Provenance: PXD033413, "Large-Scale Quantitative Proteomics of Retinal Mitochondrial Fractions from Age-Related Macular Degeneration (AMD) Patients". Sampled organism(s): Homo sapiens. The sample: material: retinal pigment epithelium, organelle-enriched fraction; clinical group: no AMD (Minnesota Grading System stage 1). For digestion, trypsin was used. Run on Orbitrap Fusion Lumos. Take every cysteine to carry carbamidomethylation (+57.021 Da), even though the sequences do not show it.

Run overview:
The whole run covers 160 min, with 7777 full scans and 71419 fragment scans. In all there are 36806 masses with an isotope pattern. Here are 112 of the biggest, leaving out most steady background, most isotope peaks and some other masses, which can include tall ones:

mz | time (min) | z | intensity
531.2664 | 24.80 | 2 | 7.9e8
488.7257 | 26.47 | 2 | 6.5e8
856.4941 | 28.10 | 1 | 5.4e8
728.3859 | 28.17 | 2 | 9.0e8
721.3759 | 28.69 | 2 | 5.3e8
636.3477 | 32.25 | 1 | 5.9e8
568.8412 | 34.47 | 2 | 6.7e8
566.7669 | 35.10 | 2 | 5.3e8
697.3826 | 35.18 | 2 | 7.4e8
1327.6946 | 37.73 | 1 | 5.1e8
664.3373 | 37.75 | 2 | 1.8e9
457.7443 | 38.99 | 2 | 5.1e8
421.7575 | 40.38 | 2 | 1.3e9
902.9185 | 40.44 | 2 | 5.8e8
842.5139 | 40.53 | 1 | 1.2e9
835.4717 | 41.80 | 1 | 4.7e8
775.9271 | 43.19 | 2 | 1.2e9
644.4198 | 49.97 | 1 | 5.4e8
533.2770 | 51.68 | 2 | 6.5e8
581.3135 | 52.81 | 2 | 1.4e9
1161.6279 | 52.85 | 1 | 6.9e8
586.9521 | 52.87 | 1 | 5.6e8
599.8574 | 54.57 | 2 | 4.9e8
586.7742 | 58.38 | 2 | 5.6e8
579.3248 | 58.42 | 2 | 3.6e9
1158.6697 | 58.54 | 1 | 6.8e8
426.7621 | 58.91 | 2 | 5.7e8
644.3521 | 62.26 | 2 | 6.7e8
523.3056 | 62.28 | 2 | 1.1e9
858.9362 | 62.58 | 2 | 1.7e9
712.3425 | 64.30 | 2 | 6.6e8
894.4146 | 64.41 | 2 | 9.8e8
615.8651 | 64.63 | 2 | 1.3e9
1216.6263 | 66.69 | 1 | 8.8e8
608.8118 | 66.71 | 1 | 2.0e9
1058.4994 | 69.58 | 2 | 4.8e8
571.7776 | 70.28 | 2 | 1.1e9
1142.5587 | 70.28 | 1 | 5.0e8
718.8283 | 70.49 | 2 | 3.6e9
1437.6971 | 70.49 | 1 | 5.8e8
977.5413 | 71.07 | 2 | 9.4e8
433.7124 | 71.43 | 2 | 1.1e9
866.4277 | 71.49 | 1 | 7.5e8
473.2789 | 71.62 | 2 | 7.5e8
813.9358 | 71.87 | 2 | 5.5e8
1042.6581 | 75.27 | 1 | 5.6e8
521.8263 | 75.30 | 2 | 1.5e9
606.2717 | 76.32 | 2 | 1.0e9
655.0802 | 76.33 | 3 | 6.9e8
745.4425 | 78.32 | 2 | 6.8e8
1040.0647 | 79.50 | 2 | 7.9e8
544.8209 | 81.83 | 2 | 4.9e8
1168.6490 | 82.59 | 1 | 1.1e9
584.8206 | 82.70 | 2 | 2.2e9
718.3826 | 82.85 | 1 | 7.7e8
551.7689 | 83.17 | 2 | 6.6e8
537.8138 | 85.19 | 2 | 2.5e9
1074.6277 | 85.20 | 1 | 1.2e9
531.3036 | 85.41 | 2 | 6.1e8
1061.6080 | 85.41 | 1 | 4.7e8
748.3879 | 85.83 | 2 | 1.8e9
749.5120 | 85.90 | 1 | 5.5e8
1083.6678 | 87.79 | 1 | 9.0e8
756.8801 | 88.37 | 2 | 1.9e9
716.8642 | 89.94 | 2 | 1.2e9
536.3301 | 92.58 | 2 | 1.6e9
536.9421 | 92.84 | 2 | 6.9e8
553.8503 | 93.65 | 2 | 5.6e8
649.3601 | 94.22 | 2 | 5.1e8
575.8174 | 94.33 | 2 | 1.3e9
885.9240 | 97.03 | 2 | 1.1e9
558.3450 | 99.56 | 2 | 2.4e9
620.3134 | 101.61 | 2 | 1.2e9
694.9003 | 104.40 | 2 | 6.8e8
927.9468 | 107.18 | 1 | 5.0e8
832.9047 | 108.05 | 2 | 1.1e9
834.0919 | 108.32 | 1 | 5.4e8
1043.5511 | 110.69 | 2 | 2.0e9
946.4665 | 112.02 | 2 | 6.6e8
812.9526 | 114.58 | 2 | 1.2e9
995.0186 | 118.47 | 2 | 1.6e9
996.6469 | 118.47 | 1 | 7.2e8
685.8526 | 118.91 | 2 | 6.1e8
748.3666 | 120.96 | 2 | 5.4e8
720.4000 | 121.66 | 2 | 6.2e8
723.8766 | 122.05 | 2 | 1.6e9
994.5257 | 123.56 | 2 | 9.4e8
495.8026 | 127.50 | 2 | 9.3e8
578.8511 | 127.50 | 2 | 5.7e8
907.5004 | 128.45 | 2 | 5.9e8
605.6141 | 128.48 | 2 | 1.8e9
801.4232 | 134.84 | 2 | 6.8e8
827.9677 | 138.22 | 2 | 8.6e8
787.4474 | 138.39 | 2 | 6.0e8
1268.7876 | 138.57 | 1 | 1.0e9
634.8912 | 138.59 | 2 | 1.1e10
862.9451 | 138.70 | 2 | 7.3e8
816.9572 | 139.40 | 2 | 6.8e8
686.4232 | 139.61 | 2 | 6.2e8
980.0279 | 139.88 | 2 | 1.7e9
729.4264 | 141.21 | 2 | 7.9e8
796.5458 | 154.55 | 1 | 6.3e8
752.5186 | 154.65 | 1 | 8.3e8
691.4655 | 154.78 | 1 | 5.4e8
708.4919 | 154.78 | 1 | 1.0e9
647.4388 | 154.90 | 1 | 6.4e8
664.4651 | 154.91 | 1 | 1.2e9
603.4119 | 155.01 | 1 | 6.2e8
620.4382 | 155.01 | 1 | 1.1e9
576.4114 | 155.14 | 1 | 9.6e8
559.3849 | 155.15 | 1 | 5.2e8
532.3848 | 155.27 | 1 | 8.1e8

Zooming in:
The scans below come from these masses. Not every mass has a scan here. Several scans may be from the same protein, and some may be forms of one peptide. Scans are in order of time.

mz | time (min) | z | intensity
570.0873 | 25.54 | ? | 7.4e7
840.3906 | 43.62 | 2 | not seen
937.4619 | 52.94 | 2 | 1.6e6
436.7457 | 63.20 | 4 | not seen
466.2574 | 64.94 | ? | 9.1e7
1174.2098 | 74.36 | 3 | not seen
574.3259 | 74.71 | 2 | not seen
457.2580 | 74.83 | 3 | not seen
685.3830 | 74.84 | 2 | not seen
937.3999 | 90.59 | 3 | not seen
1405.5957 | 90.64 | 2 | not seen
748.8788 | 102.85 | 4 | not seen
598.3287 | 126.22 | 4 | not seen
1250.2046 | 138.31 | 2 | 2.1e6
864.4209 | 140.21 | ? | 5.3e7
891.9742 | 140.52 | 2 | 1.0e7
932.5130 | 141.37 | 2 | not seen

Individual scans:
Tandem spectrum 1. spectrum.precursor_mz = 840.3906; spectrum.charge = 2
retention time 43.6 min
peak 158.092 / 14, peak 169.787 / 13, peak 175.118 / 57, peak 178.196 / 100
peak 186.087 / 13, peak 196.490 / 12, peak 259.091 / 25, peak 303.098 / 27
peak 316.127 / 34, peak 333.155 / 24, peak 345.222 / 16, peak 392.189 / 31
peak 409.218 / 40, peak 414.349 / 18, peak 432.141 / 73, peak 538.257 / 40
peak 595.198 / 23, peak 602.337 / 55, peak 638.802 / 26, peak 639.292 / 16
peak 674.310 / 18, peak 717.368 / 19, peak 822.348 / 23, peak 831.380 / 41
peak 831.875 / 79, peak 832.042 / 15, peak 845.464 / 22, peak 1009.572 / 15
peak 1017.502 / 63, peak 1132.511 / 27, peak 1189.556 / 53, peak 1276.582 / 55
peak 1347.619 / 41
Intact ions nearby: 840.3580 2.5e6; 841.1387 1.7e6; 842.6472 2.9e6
ID: QGFASGDGDKDAWAVR
Reliability: 0.99
Source protein: Aspartate aminotransferase, mitochondrial (GOT2, P00505)
Ions assigned: 175.118 y1; 345.222 y3; 602.337 y5; 717.368 y6; 845.464 y7; 1017.502 y9; 1189.556 y11; 1276.582 y12; 638.802 y12(2+); 1347.619 y13; 674.310 y13(2+); 186.087 b2; 333.155 b3; 316.127 b3-NH3; 158.092 a2; 831.380 precursor-H2O(2+); 831.875 precursor-NH3(2+)

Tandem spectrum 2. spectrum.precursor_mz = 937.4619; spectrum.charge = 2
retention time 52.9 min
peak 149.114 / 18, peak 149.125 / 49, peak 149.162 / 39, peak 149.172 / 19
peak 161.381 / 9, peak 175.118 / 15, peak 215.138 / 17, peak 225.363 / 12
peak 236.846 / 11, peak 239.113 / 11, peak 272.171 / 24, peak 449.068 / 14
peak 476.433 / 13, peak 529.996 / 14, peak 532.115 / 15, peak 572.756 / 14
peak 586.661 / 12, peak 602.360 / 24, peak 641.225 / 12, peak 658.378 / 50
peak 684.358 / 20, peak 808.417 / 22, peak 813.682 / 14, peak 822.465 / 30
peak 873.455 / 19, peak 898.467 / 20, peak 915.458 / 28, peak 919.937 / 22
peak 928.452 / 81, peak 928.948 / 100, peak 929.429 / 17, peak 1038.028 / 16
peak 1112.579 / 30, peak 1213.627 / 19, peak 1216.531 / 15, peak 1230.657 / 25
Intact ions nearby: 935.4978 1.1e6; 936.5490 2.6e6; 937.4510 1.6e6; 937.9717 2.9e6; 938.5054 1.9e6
ID: EEFTHTTLAADVMRPR
Reliability: 0.90
Source protein: H(+)/Cl(-) exchange transporter 3 (CLCN3, P51790)
Ions assigned: 175.118 y1; 272.171 y2; 658.378 y5; 1230.657 y11; 684.358 y12(2+); 808.417 y14(2+); 1216.531 b11; 1112.579 y10-NH3; 1213.627 y11-NH3; 928.452 precursor-H2O(2+); 928.948 precursor-NH3(2+); 215.138 TL internal; 239.113 TH internal

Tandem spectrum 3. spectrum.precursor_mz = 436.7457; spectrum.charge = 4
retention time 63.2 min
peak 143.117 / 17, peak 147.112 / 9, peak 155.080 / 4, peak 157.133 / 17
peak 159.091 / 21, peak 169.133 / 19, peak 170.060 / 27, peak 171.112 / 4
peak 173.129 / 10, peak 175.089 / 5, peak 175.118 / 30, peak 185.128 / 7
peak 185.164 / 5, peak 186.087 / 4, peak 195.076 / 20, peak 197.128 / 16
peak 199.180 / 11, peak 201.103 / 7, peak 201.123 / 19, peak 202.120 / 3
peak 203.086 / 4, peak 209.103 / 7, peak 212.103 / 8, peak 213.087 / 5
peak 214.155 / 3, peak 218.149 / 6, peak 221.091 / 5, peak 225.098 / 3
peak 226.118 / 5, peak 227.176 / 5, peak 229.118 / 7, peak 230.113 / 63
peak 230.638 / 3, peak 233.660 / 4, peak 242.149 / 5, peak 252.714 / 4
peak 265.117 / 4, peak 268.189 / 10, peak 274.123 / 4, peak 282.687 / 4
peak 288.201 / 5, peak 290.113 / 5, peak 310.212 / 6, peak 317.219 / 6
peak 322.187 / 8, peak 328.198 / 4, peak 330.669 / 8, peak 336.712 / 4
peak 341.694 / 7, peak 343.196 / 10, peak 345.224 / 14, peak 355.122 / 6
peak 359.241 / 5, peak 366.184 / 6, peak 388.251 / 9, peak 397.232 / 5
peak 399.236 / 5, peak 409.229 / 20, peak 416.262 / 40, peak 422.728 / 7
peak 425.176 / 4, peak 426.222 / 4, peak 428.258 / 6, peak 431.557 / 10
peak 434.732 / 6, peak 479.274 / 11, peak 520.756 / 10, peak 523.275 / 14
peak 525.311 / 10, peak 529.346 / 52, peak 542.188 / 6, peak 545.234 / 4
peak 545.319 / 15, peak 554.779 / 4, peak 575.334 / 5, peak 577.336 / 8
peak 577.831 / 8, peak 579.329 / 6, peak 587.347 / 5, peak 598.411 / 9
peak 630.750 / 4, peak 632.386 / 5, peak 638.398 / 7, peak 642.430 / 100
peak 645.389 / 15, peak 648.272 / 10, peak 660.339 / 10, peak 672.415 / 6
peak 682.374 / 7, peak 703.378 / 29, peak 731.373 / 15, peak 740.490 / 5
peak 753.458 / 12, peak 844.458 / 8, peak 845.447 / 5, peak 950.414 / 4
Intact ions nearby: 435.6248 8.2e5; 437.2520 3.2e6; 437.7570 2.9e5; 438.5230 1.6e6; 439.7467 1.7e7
ID: ALYGSVPVLLAHNPHR
Reliability: 0.99
Source protein: Neutral alpha-glucosidase AB (GANAB, Q14697)
Ions assigned: 175.118 y1; 409.229 y3; 523.275 y4; 660.339 y5; 330.669 y5(2+); 731.373 y6; 366.184 y6(2+); 844.458 y7; 422.728 y7(2+); 479.274 y8(2+); 577.336 y10(2+); 185.128 b2; 157.133 a2

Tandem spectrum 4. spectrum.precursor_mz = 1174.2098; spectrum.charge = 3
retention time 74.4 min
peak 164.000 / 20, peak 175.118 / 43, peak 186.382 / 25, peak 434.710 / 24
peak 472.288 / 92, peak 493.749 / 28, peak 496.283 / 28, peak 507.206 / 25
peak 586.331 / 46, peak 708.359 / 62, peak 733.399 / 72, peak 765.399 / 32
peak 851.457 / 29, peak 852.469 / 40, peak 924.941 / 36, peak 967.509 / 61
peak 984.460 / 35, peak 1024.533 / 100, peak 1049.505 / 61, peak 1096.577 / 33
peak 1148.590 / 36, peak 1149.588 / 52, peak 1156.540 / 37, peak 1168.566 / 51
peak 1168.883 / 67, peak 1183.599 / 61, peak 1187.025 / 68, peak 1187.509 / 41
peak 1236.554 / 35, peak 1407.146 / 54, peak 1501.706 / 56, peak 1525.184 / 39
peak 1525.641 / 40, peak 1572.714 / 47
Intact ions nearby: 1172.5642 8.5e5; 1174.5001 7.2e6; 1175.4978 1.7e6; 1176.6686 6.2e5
ID: unknown

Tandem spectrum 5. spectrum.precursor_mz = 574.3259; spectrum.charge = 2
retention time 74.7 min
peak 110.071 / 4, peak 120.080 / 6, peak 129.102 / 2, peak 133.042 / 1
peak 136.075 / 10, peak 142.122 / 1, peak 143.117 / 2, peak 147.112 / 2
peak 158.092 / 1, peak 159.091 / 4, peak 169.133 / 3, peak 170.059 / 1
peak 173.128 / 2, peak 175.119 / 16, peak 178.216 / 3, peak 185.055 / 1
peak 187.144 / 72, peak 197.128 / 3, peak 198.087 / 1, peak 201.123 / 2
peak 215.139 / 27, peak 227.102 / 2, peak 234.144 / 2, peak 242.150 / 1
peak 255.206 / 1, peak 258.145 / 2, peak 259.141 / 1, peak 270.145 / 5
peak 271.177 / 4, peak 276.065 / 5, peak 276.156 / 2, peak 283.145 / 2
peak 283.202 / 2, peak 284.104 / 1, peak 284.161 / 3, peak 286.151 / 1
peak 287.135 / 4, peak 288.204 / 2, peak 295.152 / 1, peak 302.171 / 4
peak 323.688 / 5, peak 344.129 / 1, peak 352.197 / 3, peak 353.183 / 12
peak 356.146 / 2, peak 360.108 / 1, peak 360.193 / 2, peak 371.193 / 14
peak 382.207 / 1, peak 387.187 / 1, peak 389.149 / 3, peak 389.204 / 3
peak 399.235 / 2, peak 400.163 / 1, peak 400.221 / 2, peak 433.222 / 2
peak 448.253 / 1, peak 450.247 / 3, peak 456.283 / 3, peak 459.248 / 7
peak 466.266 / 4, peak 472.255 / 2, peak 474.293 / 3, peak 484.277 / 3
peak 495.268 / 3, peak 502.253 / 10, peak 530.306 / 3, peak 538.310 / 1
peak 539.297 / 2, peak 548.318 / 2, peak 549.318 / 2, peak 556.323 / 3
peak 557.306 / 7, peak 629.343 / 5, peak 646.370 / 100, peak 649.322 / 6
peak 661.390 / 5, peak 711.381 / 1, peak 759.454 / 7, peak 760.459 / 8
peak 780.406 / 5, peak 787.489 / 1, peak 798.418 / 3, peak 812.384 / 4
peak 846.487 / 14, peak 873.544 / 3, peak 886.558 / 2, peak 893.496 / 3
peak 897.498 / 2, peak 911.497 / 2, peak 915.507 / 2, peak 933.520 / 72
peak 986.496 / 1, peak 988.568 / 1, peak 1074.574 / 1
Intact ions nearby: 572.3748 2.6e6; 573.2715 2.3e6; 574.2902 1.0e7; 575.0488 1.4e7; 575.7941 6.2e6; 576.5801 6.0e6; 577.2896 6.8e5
ID: TLSSIPVFQR
Reliability: 0.99
Source protein: Neutral alpha-glucosidase AB (GANAB, Q14697)
Ions assigned: 175.119 y1; 450.247 y3; 549.318 y4; 646.370 y5; 323.688 y5(2+); 759.454 y6; 846.487 y7; 933.520 y8; 215.139 b2; 302.171 b3; 389.204 b4; 158.092 y1-NH3; 286.151 y2-NH3; 433.222 y3-NH3; 629.343 y5-NH3; 915.507 y8-H2O; 197.128 b2-H2O; 284.161 b3-H2O; 371.193 b4-H2O; 484.277 b5-H2O; 187.144 a2; 173.128 LS-CO internal; 201.123 LS internal; 472.255 PVFQ internal; 120.080 Imm-F

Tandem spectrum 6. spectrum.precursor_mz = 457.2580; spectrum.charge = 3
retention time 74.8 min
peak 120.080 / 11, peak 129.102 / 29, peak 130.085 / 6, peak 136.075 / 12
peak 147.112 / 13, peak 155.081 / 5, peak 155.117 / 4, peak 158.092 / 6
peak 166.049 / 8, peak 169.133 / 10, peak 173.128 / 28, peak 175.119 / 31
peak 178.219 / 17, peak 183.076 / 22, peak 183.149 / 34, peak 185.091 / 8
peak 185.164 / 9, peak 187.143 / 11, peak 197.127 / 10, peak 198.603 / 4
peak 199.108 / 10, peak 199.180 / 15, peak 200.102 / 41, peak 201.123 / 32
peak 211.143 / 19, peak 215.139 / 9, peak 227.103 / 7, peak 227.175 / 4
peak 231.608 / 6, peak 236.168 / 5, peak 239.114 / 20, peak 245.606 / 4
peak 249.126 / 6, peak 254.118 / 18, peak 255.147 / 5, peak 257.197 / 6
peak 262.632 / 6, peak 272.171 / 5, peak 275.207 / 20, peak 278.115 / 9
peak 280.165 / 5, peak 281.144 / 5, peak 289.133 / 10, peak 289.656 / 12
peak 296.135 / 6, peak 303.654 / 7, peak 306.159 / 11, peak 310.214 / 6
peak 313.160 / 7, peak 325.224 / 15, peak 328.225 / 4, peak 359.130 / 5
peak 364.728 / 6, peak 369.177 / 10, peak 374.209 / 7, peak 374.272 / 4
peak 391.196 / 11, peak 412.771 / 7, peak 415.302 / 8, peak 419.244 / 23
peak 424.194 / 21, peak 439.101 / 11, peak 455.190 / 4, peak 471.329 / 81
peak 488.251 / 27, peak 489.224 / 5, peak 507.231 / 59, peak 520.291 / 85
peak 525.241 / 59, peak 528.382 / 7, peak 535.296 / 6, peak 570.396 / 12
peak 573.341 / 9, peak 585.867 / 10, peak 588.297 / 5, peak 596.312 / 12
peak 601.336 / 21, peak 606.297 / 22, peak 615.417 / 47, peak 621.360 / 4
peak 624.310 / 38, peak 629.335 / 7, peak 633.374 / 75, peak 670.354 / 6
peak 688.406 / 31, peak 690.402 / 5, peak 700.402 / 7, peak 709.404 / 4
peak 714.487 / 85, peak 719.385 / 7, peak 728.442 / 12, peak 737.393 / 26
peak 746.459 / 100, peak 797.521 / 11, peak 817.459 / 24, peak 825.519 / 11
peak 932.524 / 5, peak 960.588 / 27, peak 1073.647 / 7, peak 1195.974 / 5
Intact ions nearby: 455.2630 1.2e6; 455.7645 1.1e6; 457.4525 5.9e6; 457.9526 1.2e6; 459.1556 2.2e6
ID: HTGQTVLLTLMR
Reliability: 0.99
Source protein: Multiple PDZ domain protein (MPDZ, O75970)
Ions assigned: 175.119 y1; 306.159 y2; 419.244 y3; 520.291 y4; 633.374 y5; 746.459 y6; 239.114 b2; 296.135 b3; 424.194 b4; 525.241 b5; 624.310 b6; 737.393 b7; 158.092 y1-NH3; 289.133 y2-NH3; 728.442 y6-H2O; 364.728 y6-H2O(2+); 507.231 b5-H2O; 254.118 b5-H2O(2+); 606.297 b6-H2O; 303.654 b6-H2O(2+); 719.385 b7-H2O; 596.312 a6; 709.404 a7; 310.214 LLT-H2O internal; 328.225 LLT internal

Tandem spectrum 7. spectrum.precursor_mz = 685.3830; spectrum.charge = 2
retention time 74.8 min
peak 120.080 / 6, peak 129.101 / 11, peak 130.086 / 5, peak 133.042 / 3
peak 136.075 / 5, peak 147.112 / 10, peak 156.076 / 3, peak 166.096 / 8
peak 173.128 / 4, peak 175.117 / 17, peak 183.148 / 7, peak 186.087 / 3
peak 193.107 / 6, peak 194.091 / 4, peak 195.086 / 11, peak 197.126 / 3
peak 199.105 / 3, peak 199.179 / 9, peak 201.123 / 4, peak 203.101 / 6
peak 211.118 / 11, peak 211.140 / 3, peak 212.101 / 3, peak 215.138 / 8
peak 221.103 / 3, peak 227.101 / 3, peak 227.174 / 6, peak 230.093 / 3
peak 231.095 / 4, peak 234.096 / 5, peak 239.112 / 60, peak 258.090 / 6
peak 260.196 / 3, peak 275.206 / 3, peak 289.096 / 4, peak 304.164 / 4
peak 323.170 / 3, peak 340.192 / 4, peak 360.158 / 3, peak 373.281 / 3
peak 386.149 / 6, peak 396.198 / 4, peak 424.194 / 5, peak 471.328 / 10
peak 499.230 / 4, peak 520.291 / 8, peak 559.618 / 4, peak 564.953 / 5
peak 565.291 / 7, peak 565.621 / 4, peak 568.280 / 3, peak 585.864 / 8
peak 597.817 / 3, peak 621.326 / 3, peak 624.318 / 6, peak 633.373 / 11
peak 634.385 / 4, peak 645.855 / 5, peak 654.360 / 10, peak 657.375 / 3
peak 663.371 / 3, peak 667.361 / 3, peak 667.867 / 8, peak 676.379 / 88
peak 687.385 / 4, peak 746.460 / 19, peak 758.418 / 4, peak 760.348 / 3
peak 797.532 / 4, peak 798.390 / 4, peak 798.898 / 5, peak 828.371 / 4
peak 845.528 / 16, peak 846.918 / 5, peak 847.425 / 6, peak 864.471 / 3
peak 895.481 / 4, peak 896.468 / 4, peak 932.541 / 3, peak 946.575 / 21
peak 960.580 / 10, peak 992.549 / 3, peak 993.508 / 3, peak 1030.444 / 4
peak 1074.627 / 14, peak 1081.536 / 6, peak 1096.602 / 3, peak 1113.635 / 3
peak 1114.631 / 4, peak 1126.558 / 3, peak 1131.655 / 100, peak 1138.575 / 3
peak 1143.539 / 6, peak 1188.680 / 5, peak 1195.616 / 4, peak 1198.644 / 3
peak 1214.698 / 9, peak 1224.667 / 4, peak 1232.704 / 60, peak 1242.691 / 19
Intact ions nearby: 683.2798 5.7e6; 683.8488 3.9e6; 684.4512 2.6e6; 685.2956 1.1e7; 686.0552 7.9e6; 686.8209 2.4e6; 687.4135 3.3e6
The same neutral mass as scan 6, in a different charge state and at about the same time. Shared peaks include that scan's b2, b4, y1, y4, y5 and y6.
ID: HTGQTVLLTLMR
Reliability: 0.99
Source protein: Multiple PDZ domain protein (MPDZ, O75970)
Ions assigned: 175.117 y1; 520.291 y4; 633.373 y5; 746.460 y6; 845.528 y7; 946.575 y8; 1074.627 y9; 1131.655 y10; 1232.704 y11; 239.112 b2; 424.194 b4; 1113.635 y10-H2O; 1114.631 y10-NH3; 1214.698 y11-H2O; 221.103 b2-H2O; 211.118 a2; 396.198 a4; 676.379 precursor-H2O(2+); 173.128 TV-CO internal; 186.087 GQ internal; 197.126 LT-H2O internal; 199.179 LL-CO internal; 201.123 TV internal; 215.138 LT internal; 227.174 LL internal

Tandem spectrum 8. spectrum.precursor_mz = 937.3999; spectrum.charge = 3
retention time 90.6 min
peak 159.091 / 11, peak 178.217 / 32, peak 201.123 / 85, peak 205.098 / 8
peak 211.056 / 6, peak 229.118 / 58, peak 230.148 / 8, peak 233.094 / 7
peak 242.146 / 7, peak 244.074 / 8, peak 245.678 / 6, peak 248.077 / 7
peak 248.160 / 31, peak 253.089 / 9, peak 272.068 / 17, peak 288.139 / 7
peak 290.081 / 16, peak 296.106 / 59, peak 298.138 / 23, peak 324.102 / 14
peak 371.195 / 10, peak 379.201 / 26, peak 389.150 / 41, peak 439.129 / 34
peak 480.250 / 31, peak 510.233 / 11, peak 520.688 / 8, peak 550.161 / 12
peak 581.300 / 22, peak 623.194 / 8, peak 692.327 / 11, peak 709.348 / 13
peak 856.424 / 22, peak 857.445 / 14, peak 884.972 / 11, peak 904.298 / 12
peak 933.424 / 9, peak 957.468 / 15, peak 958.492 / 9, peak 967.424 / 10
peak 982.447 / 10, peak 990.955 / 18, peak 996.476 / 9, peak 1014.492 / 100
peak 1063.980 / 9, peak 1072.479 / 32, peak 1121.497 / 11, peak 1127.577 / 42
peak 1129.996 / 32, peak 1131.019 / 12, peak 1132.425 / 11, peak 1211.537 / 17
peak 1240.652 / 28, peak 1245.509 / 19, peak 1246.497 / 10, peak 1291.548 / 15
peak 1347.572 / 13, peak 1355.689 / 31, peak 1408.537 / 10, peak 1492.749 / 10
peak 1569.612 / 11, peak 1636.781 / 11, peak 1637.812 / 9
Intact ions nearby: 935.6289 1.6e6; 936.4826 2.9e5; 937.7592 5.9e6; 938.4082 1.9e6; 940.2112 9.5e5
ID: VECYDYDNDGSHDLIGTFQTTMTK
Reliability: 0.99
Source protein: Copine-3 (CPNE3, O75131)
Ions assigned: 248.160 y2; 379.201 y3; 480.250 y4; 581.300 y5; 709.348 y6; 856.424 y7; 957.468 y8; 1014.492 y9; 1127.577 y10; 1240.652 y11; 1355.689 y12; 1492.749 y13; 1636.781 y15; 990.955 y18(2+); 1072.479 y19(2+); 1129.996 y20(2+); 1211.537 y21(2+); 1291.548 y22(2+); 229.118 b2; 389.150 b3; 230.148 y2-H2O; 692.327 y6-NH3; 996.476 y9-H2O; 982.447 y18-NH3(2+); 1063.980 y19-NH3(2+); 1121.497 y20-NH3(2+); 1347.572 y23-NH3(2+); 201.123 a2; 233.094 TM internal; 272.068 EC-H2O internal; 290.081 EC internal; 296.106 CY-CO internal; 324.102 CY internal; 439.129 CYD internal

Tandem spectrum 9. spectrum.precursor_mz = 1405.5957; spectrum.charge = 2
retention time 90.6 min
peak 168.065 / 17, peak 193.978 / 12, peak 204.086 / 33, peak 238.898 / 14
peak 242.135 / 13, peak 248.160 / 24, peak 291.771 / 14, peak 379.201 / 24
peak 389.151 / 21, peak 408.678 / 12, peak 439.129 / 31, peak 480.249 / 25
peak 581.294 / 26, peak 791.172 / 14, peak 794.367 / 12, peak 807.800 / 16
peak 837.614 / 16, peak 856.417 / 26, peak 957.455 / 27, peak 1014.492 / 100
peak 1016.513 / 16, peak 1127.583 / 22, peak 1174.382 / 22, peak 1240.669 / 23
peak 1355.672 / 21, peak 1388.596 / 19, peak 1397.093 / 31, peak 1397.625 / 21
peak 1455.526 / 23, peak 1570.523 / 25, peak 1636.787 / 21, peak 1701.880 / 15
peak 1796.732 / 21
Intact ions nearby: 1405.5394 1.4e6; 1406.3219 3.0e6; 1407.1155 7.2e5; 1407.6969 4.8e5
The same neutral mass as scan 8, at another charge and at about the same time. Recurring here: that scan's y5, y7, y8, y9, y10, y11, y12 and y15.
ID: VECYDYDNDGSHDLIGTFQTTMTK
Reliability: 0.99
Source protein: Copine-3 (CPNE3, O75131)
Ions assigned: 248.160 y2; 379.201 y3; 480.249 y4; 581.294 y5; 856.417 y7; 957.455 y8; 1014.492 y9; 1127.583 y10; 1240.669 y11; 1355.672 y12; 1636.787 y15; 389.151 b3; 1174.382 b9; 1455.526 b12; 1570.523 b13; 1796.732 b15; 1397.093 precursor-NH3(2+); 439.129 CYD internal

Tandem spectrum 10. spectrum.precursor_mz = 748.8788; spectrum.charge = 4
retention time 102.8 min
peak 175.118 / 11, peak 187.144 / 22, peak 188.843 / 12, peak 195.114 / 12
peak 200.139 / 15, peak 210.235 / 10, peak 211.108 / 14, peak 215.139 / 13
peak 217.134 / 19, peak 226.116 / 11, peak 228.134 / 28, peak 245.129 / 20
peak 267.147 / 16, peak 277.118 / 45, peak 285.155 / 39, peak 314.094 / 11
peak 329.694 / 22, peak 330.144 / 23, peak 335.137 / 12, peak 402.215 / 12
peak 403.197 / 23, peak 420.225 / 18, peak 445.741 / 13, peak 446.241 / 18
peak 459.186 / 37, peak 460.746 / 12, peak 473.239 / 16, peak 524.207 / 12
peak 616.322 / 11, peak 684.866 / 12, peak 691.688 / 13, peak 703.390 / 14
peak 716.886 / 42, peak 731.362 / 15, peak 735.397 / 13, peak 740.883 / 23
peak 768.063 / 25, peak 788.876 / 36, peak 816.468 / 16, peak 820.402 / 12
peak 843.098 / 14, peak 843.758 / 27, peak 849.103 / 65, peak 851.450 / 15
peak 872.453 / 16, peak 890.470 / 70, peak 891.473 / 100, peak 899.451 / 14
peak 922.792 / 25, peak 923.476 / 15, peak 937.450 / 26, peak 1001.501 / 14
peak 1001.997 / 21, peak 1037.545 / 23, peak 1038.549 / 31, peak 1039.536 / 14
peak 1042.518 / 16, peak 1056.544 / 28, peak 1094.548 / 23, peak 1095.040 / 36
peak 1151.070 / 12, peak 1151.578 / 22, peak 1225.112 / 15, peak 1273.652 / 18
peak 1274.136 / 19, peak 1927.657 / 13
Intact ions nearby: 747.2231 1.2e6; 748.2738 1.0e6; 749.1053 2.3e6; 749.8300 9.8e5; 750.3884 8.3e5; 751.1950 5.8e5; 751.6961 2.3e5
ID: LNGYPFLDAKEEFTHTTLAADVMRPR
Reliability: 0.90
Source protein: H(+)/Cl(-) exchange transporter 3 (CLCN3, P51790)
Ions assigned: 175.118 y1; 329.694 y5(2+); 937.450 y16(2+); 1001.501 y17(2+); 691.688 y18(3+); 1094.548 y19(2+); 1151.070 y20(2+); 849.103 y22(3+); 228.134 b2; 285.155 b3; 1039.536 b18(2+); 211.108 b2-NH3; 267.147 b3-H2O; 1274.136 b23-H2O(2+); 200.139 a2; 335.137 NGY internal; 473.239 PFLD internal; 1001.997 y17(2+) M+1; 1095.040 y19(2+) M+1; 1151.578 y20(2+) M+1

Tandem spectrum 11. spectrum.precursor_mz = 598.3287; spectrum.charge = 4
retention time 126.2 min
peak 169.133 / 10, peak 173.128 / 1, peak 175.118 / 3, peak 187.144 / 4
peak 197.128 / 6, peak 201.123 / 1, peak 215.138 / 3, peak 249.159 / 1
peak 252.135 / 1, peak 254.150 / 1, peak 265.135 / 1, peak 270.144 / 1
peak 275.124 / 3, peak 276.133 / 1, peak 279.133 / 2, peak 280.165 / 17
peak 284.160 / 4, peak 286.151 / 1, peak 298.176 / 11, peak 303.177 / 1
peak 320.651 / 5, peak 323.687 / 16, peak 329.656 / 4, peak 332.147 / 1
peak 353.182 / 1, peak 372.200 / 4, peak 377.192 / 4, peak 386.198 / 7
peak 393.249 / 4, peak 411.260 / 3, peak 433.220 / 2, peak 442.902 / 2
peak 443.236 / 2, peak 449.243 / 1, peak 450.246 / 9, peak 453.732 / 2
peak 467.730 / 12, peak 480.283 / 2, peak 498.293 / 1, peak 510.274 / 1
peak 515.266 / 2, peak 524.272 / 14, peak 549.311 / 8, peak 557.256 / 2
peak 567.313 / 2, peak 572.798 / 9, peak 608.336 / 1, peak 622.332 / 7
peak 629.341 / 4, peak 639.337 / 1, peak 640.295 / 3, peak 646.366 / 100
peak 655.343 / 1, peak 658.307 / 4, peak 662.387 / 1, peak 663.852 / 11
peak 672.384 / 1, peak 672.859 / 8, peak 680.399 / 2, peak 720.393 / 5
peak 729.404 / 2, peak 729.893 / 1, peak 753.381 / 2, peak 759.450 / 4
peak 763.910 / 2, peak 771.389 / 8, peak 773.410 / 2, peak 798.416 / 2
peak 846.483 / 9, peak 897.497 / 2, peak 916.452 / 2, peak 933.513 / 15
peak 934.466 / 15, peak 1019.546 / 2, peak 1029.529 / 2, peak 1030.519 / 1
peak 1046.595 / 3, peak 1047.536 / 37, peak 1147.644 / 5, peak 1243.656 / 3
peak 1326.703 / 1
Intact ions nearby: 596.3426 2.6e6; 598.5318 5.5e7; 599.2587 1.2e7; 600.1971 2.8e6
Compared with scan 5, this peptide measures about 1242.65 Da heavier. The peaks in common include scan 5's y1, y3, y4, y5, y5(2+), y6, y7 and y8.
ID: HHGPQTLYLPVTLSSIPVFQR
Reliability: 0.99
Source protein: Neutral alpha-glucosidase AB (GANAB, Q14697)
Ions assigned: 175.118 y1; 303.177 y2; 450.246 y3; 549.311 y4; 646.366 y5; 323.687 y5(2+); 759.450 y6; 846.483 y7; 933.513 y8; 1046.595 y9; 1147.644 y10; 672.384 y12(2+); 275.124 b2; 332.147 b3; 557.256 b5; 279.133 b5(2+); 658.307 b6; 329.656 b6(2+); 771.389 b7; 386.198 b7(2+); 467.730 b8(2+); 1047.536 b9; 524.272 b9(2+); 572.798 b10(2+); 1243.656 b11; 622.332 b11(2+); 672.859 b12(2+); 729.404 b13(2+); 286.151 y2-NH3; 433.220 y3-NH3; 629.341 y5-NH3; 640.295 b6-H2O; 320.651 b6-H2O(2+); 753.381 b7-H2O; 377.192 b7-H2O(2+); 1029.529 b9-H2O; 515.266 b9-H2O(2+); 1326.703 b12-H2O; 663.852 b12-H2O(2+); 720.393 b13-H2O(2+); 763.910 b14-H2O(2+); 1019.546 a9; 169.133 PV-CO internal; 173.128 VT-CO internal; 187.144 TL-CO internal; 197.128 PV internal; 201.123 VT internal; 215.138 TL internal; 276.133 FQ internal; 280.165 PVT-H2O internal; 298.176 PVT internal; 411.260 LPVT internal; 498.293 PVTLS internal

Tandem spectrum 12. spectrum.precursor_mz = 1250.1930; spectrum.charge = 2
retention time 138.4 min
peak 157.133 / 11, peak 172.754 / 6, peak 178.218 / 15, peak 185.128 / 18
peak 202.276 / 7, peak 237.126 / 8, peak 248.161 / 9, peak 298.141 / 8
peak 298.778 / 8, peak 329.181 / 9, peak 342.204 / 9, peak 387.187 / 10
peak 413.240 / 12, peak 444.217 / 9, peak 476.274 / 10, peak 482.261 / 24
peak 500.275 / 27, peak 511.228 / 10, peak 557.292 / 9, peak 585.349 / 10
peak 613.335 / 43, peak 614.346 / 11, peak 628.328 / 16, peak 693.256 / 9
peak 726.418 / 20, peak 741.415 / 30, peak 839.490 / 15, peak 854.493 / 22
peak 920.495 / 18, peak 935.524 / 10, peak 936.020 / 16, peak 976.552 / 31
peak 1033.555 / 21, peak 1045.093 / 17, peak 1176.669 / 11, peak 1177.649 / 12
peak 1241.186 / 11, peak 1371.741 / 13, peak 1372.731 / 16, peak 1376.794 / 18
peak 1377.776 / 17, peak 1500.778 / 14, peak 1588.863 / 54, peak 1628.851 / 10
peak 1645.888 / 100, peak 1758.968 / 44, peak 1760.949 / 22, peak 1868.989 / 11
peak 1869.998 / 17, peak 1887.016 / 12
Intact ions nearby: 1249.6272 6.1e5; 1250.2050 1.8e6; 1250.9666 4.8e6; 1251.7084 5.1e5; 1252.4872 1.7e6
ID: ALLDSLQLGPDSLTVHLIHEVTK
Reliability: 0.99
Source protein: Neutral alpha-glucosidase AB (GANAB, Q14697)
Ions assigned: 248.161 y2; 476.274 y4; 613.335 y5; 726.418 y6; 839.490 y7; 976.552 y8; 1176.669 y10; 1376.794 y12; 1588.863 y14; 1645.888 y15; 1758.968 y16; 1887.016 y17; 185.128 b2; 413.240 b4; 500.275 b5; 741.415 b7; 854.493 b8; 1628.851 y15-NH3; 1868.989 y17-H2O; 482.261 b5-H2O; 1869.998 b18-NH3; 935.524 b18-NH3(2+); 157.133 a2; 1241.186 precursor-H2O(2+); 329.181 SLQ internal; 342.204 LLD internal; 936.020 b18-NH3(2+) M+1

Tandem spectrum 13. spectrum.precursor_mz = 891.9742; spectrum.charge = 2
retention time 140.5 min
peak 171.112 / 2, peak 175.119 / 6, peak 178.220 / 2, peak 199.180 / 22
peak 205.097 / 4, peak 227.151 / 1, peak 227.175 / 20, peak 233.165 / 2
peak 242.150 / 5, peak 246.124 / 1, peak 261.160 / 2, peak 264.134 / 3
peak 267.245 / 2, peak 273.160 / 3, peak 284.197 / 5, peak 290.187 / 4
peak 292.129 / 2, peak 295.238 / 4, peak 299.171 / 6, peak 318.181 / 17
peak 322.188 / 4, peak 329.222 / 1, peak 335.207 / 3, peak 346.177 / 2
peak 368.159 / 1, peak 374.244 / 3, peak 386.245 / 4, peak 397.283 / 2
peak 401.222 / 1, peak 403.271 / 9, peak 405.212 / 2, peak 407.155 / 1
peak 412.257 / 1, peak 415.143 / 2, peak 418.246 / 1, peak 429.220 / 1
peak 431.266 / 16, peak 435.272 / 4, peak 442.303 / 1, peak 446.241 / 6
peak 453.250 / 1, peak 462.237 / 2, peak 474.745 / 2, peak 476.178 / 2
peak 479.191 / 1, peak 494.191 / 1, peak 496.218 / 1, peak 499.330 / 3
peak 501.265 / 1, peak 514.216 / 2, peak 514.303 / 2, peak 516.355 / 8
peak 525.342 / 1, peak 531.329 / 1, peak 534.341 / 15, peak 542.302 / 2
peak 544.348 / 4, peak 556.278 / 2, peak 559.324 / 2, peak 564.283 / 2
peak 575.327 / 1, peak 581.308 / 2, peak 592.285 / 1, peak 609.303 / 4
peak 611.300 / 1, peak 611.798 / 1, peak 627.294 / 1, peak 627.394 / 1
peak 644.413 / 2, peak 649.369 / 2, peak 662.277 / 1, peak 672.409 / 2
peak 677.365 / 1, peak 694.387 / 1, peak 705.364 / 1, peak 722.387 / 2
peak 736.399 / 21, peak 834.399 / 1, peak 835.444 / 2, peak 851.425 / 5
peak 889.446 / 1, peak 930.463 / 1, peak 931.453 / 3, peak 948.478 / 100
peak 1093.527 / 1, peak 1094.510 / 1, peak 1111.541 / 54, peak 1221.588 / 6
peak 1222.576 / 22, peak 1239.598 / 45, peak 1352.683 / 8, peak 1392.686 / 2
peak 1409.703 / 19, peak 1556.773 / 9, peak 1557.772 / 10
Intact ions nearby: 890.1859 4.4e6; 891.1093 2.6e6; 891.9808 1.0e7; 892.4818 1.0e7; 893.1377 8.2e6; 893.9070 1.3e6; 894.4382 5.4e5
ID: LLFGIQYPDSDVLFR
Reliability: 0.99
Source protein: Cytochrome P450 7B1 (CYP7B1, O75881)
Ions assigned: 175.119 y1; 322.188 y2; 435.272 y3; 534.341 y4; 649.369 y5; 736.399 y6; 851.425 y7; 948.478 y8; 474.745 y8(2+); 1111.541 y9; 556.278 y9(2+); 1239.598 y10; 1352.683 y11; 1409.703 y12; 1556.773 y13; 227.175 b2; 374.244 b3; 431.266 b4; 544.348 b5; 672.409 b6; 418.246 y3-NH3; 834.399 y7-NH3; 930.463 y8-H2O; 931.453 y8-NH3; 1093.527 y9-H2O; 1094.510 y9-NH3; 1221.588 y10-H2O; 1222.576 y10-NH3; 611.300 y10-H2O(2+); 1392.686 y12-NH3; 199.180 a2; 403.271 a4; 516.355 a5; 644.413 a6; 171.112 GI internal; 205.097 FG internal; 233.165 LF-CO internal; 242.150 IQ internal; 261.160 LF internal; 264.134 QY-CO internal; 292.129 QY internal; 299.171 GIQ internal; 318.181 LFG internal; 405.212 IQY internal; 415.143 PDSD internal; 446.241 FGIQ internal; 462.237 GIQY internal; 514.216 PDSDV internal; 627.294 PDSDVL internal; 611.798 y10-H2O(2+) M+1; 1557.772 y13 M+1

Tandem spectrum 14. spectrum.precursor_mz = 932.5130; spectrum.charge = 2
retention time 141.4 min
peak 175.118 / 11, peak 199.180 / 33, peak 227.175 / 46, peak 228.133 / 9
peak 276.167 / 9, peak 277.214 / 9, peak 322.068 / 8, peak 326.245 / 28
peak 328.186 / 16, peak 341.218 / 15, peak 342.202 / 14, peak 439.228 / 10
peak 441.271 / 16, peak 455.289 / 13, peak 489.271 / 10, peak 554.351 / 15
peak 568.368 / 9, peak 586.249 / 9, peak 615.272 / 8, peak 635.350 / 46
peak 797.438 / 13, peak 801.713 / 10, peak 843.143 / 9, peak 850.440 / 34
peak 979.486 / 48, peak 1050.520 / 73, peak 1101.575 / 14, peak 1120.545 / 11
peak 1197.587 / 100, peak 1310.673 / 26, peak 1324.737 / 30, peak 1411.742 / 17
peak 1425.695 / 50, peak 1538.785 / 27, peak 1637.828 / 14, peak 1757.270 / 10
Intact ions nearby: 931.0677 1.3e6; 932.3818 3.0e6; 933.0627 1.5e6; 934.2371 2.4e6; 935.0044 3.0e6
ID: LLVLDLFAESQPVYTR
Reliability: 0.99
Source protein: Alpha-N-acetylglucosaminidase (NAGLU, P54802)
Ions assigned: 175.118 y1; 276.167 y2; 439.228 y3; 635.350 y5; 850.440 y7; 979.486 y8; 1050.520 y9; 1197.587 y10; 1310.673 y11; 1425.695 y12; 1538.785 y13; 1637.828 y14; 227.175 b2; 326.245 b3; 554.351 b5; 199.180 a2; 328.186 VLD internal; 342.202 LDL internal; 441.271 LVLD internal; 489.271 LDLF internal

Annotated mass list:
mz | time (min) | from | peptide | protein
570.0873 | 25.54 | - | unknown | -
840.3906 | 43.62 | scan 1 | QGFASGDGDKDAWAVR | GOT2
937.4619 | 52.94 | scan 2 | EEFTHTTLAADVMRPR | CLCN3
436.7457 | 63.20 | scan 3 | ALYGSVPVLLAHNPHR | GANAB
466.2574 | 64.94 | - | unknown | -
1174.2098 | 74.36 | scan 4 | unknown | -
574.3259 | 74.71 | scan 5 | TLSSIPVFQR | GANAB
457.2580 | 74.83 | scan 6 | HTGQTVLLTLMR | MPDZ
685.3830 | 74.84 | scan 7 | HTGQTVLLTLMR | MPDZ
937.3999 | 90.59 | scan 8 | VECYDYDNDGSHDLIGTFQTTMTK | CPNE3
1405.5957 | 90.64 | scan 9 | VECYDYDNDGSHDLIGTFQTTMTK | CPNE3
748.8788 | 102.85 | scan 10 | LNGYPFLDAKEEFTHTTLAADVMRPR | CLCN3
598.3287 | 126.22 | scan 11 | HHGPQTLYLPVTLSSIPVFQR | GANAB
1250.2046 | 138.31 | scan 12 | ALLDSLQLGPDSLTVHLIHEVTK | GANAB
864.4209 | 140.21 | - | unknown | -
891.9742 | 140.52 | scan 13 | LLFGIQYPDSDVLFR | CYP7B1
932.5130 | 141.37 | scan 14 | LLVLDLFAESQPVYTR | NAGLU

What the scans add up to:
- Scans 2 and 10: 2 peptides of H(+)/Cl(-) exchange transporter 3 (CLCN3, P51790). These scans cover residues 636-661 of its 818 residues.
- Scans 3, 5, 11 and 12: 4 peptides of Neutral alpha-glucosidase AB (GANAB, Q14697). These scans cover residues 62-84, 294-309 and 785-805 of its 944 residues.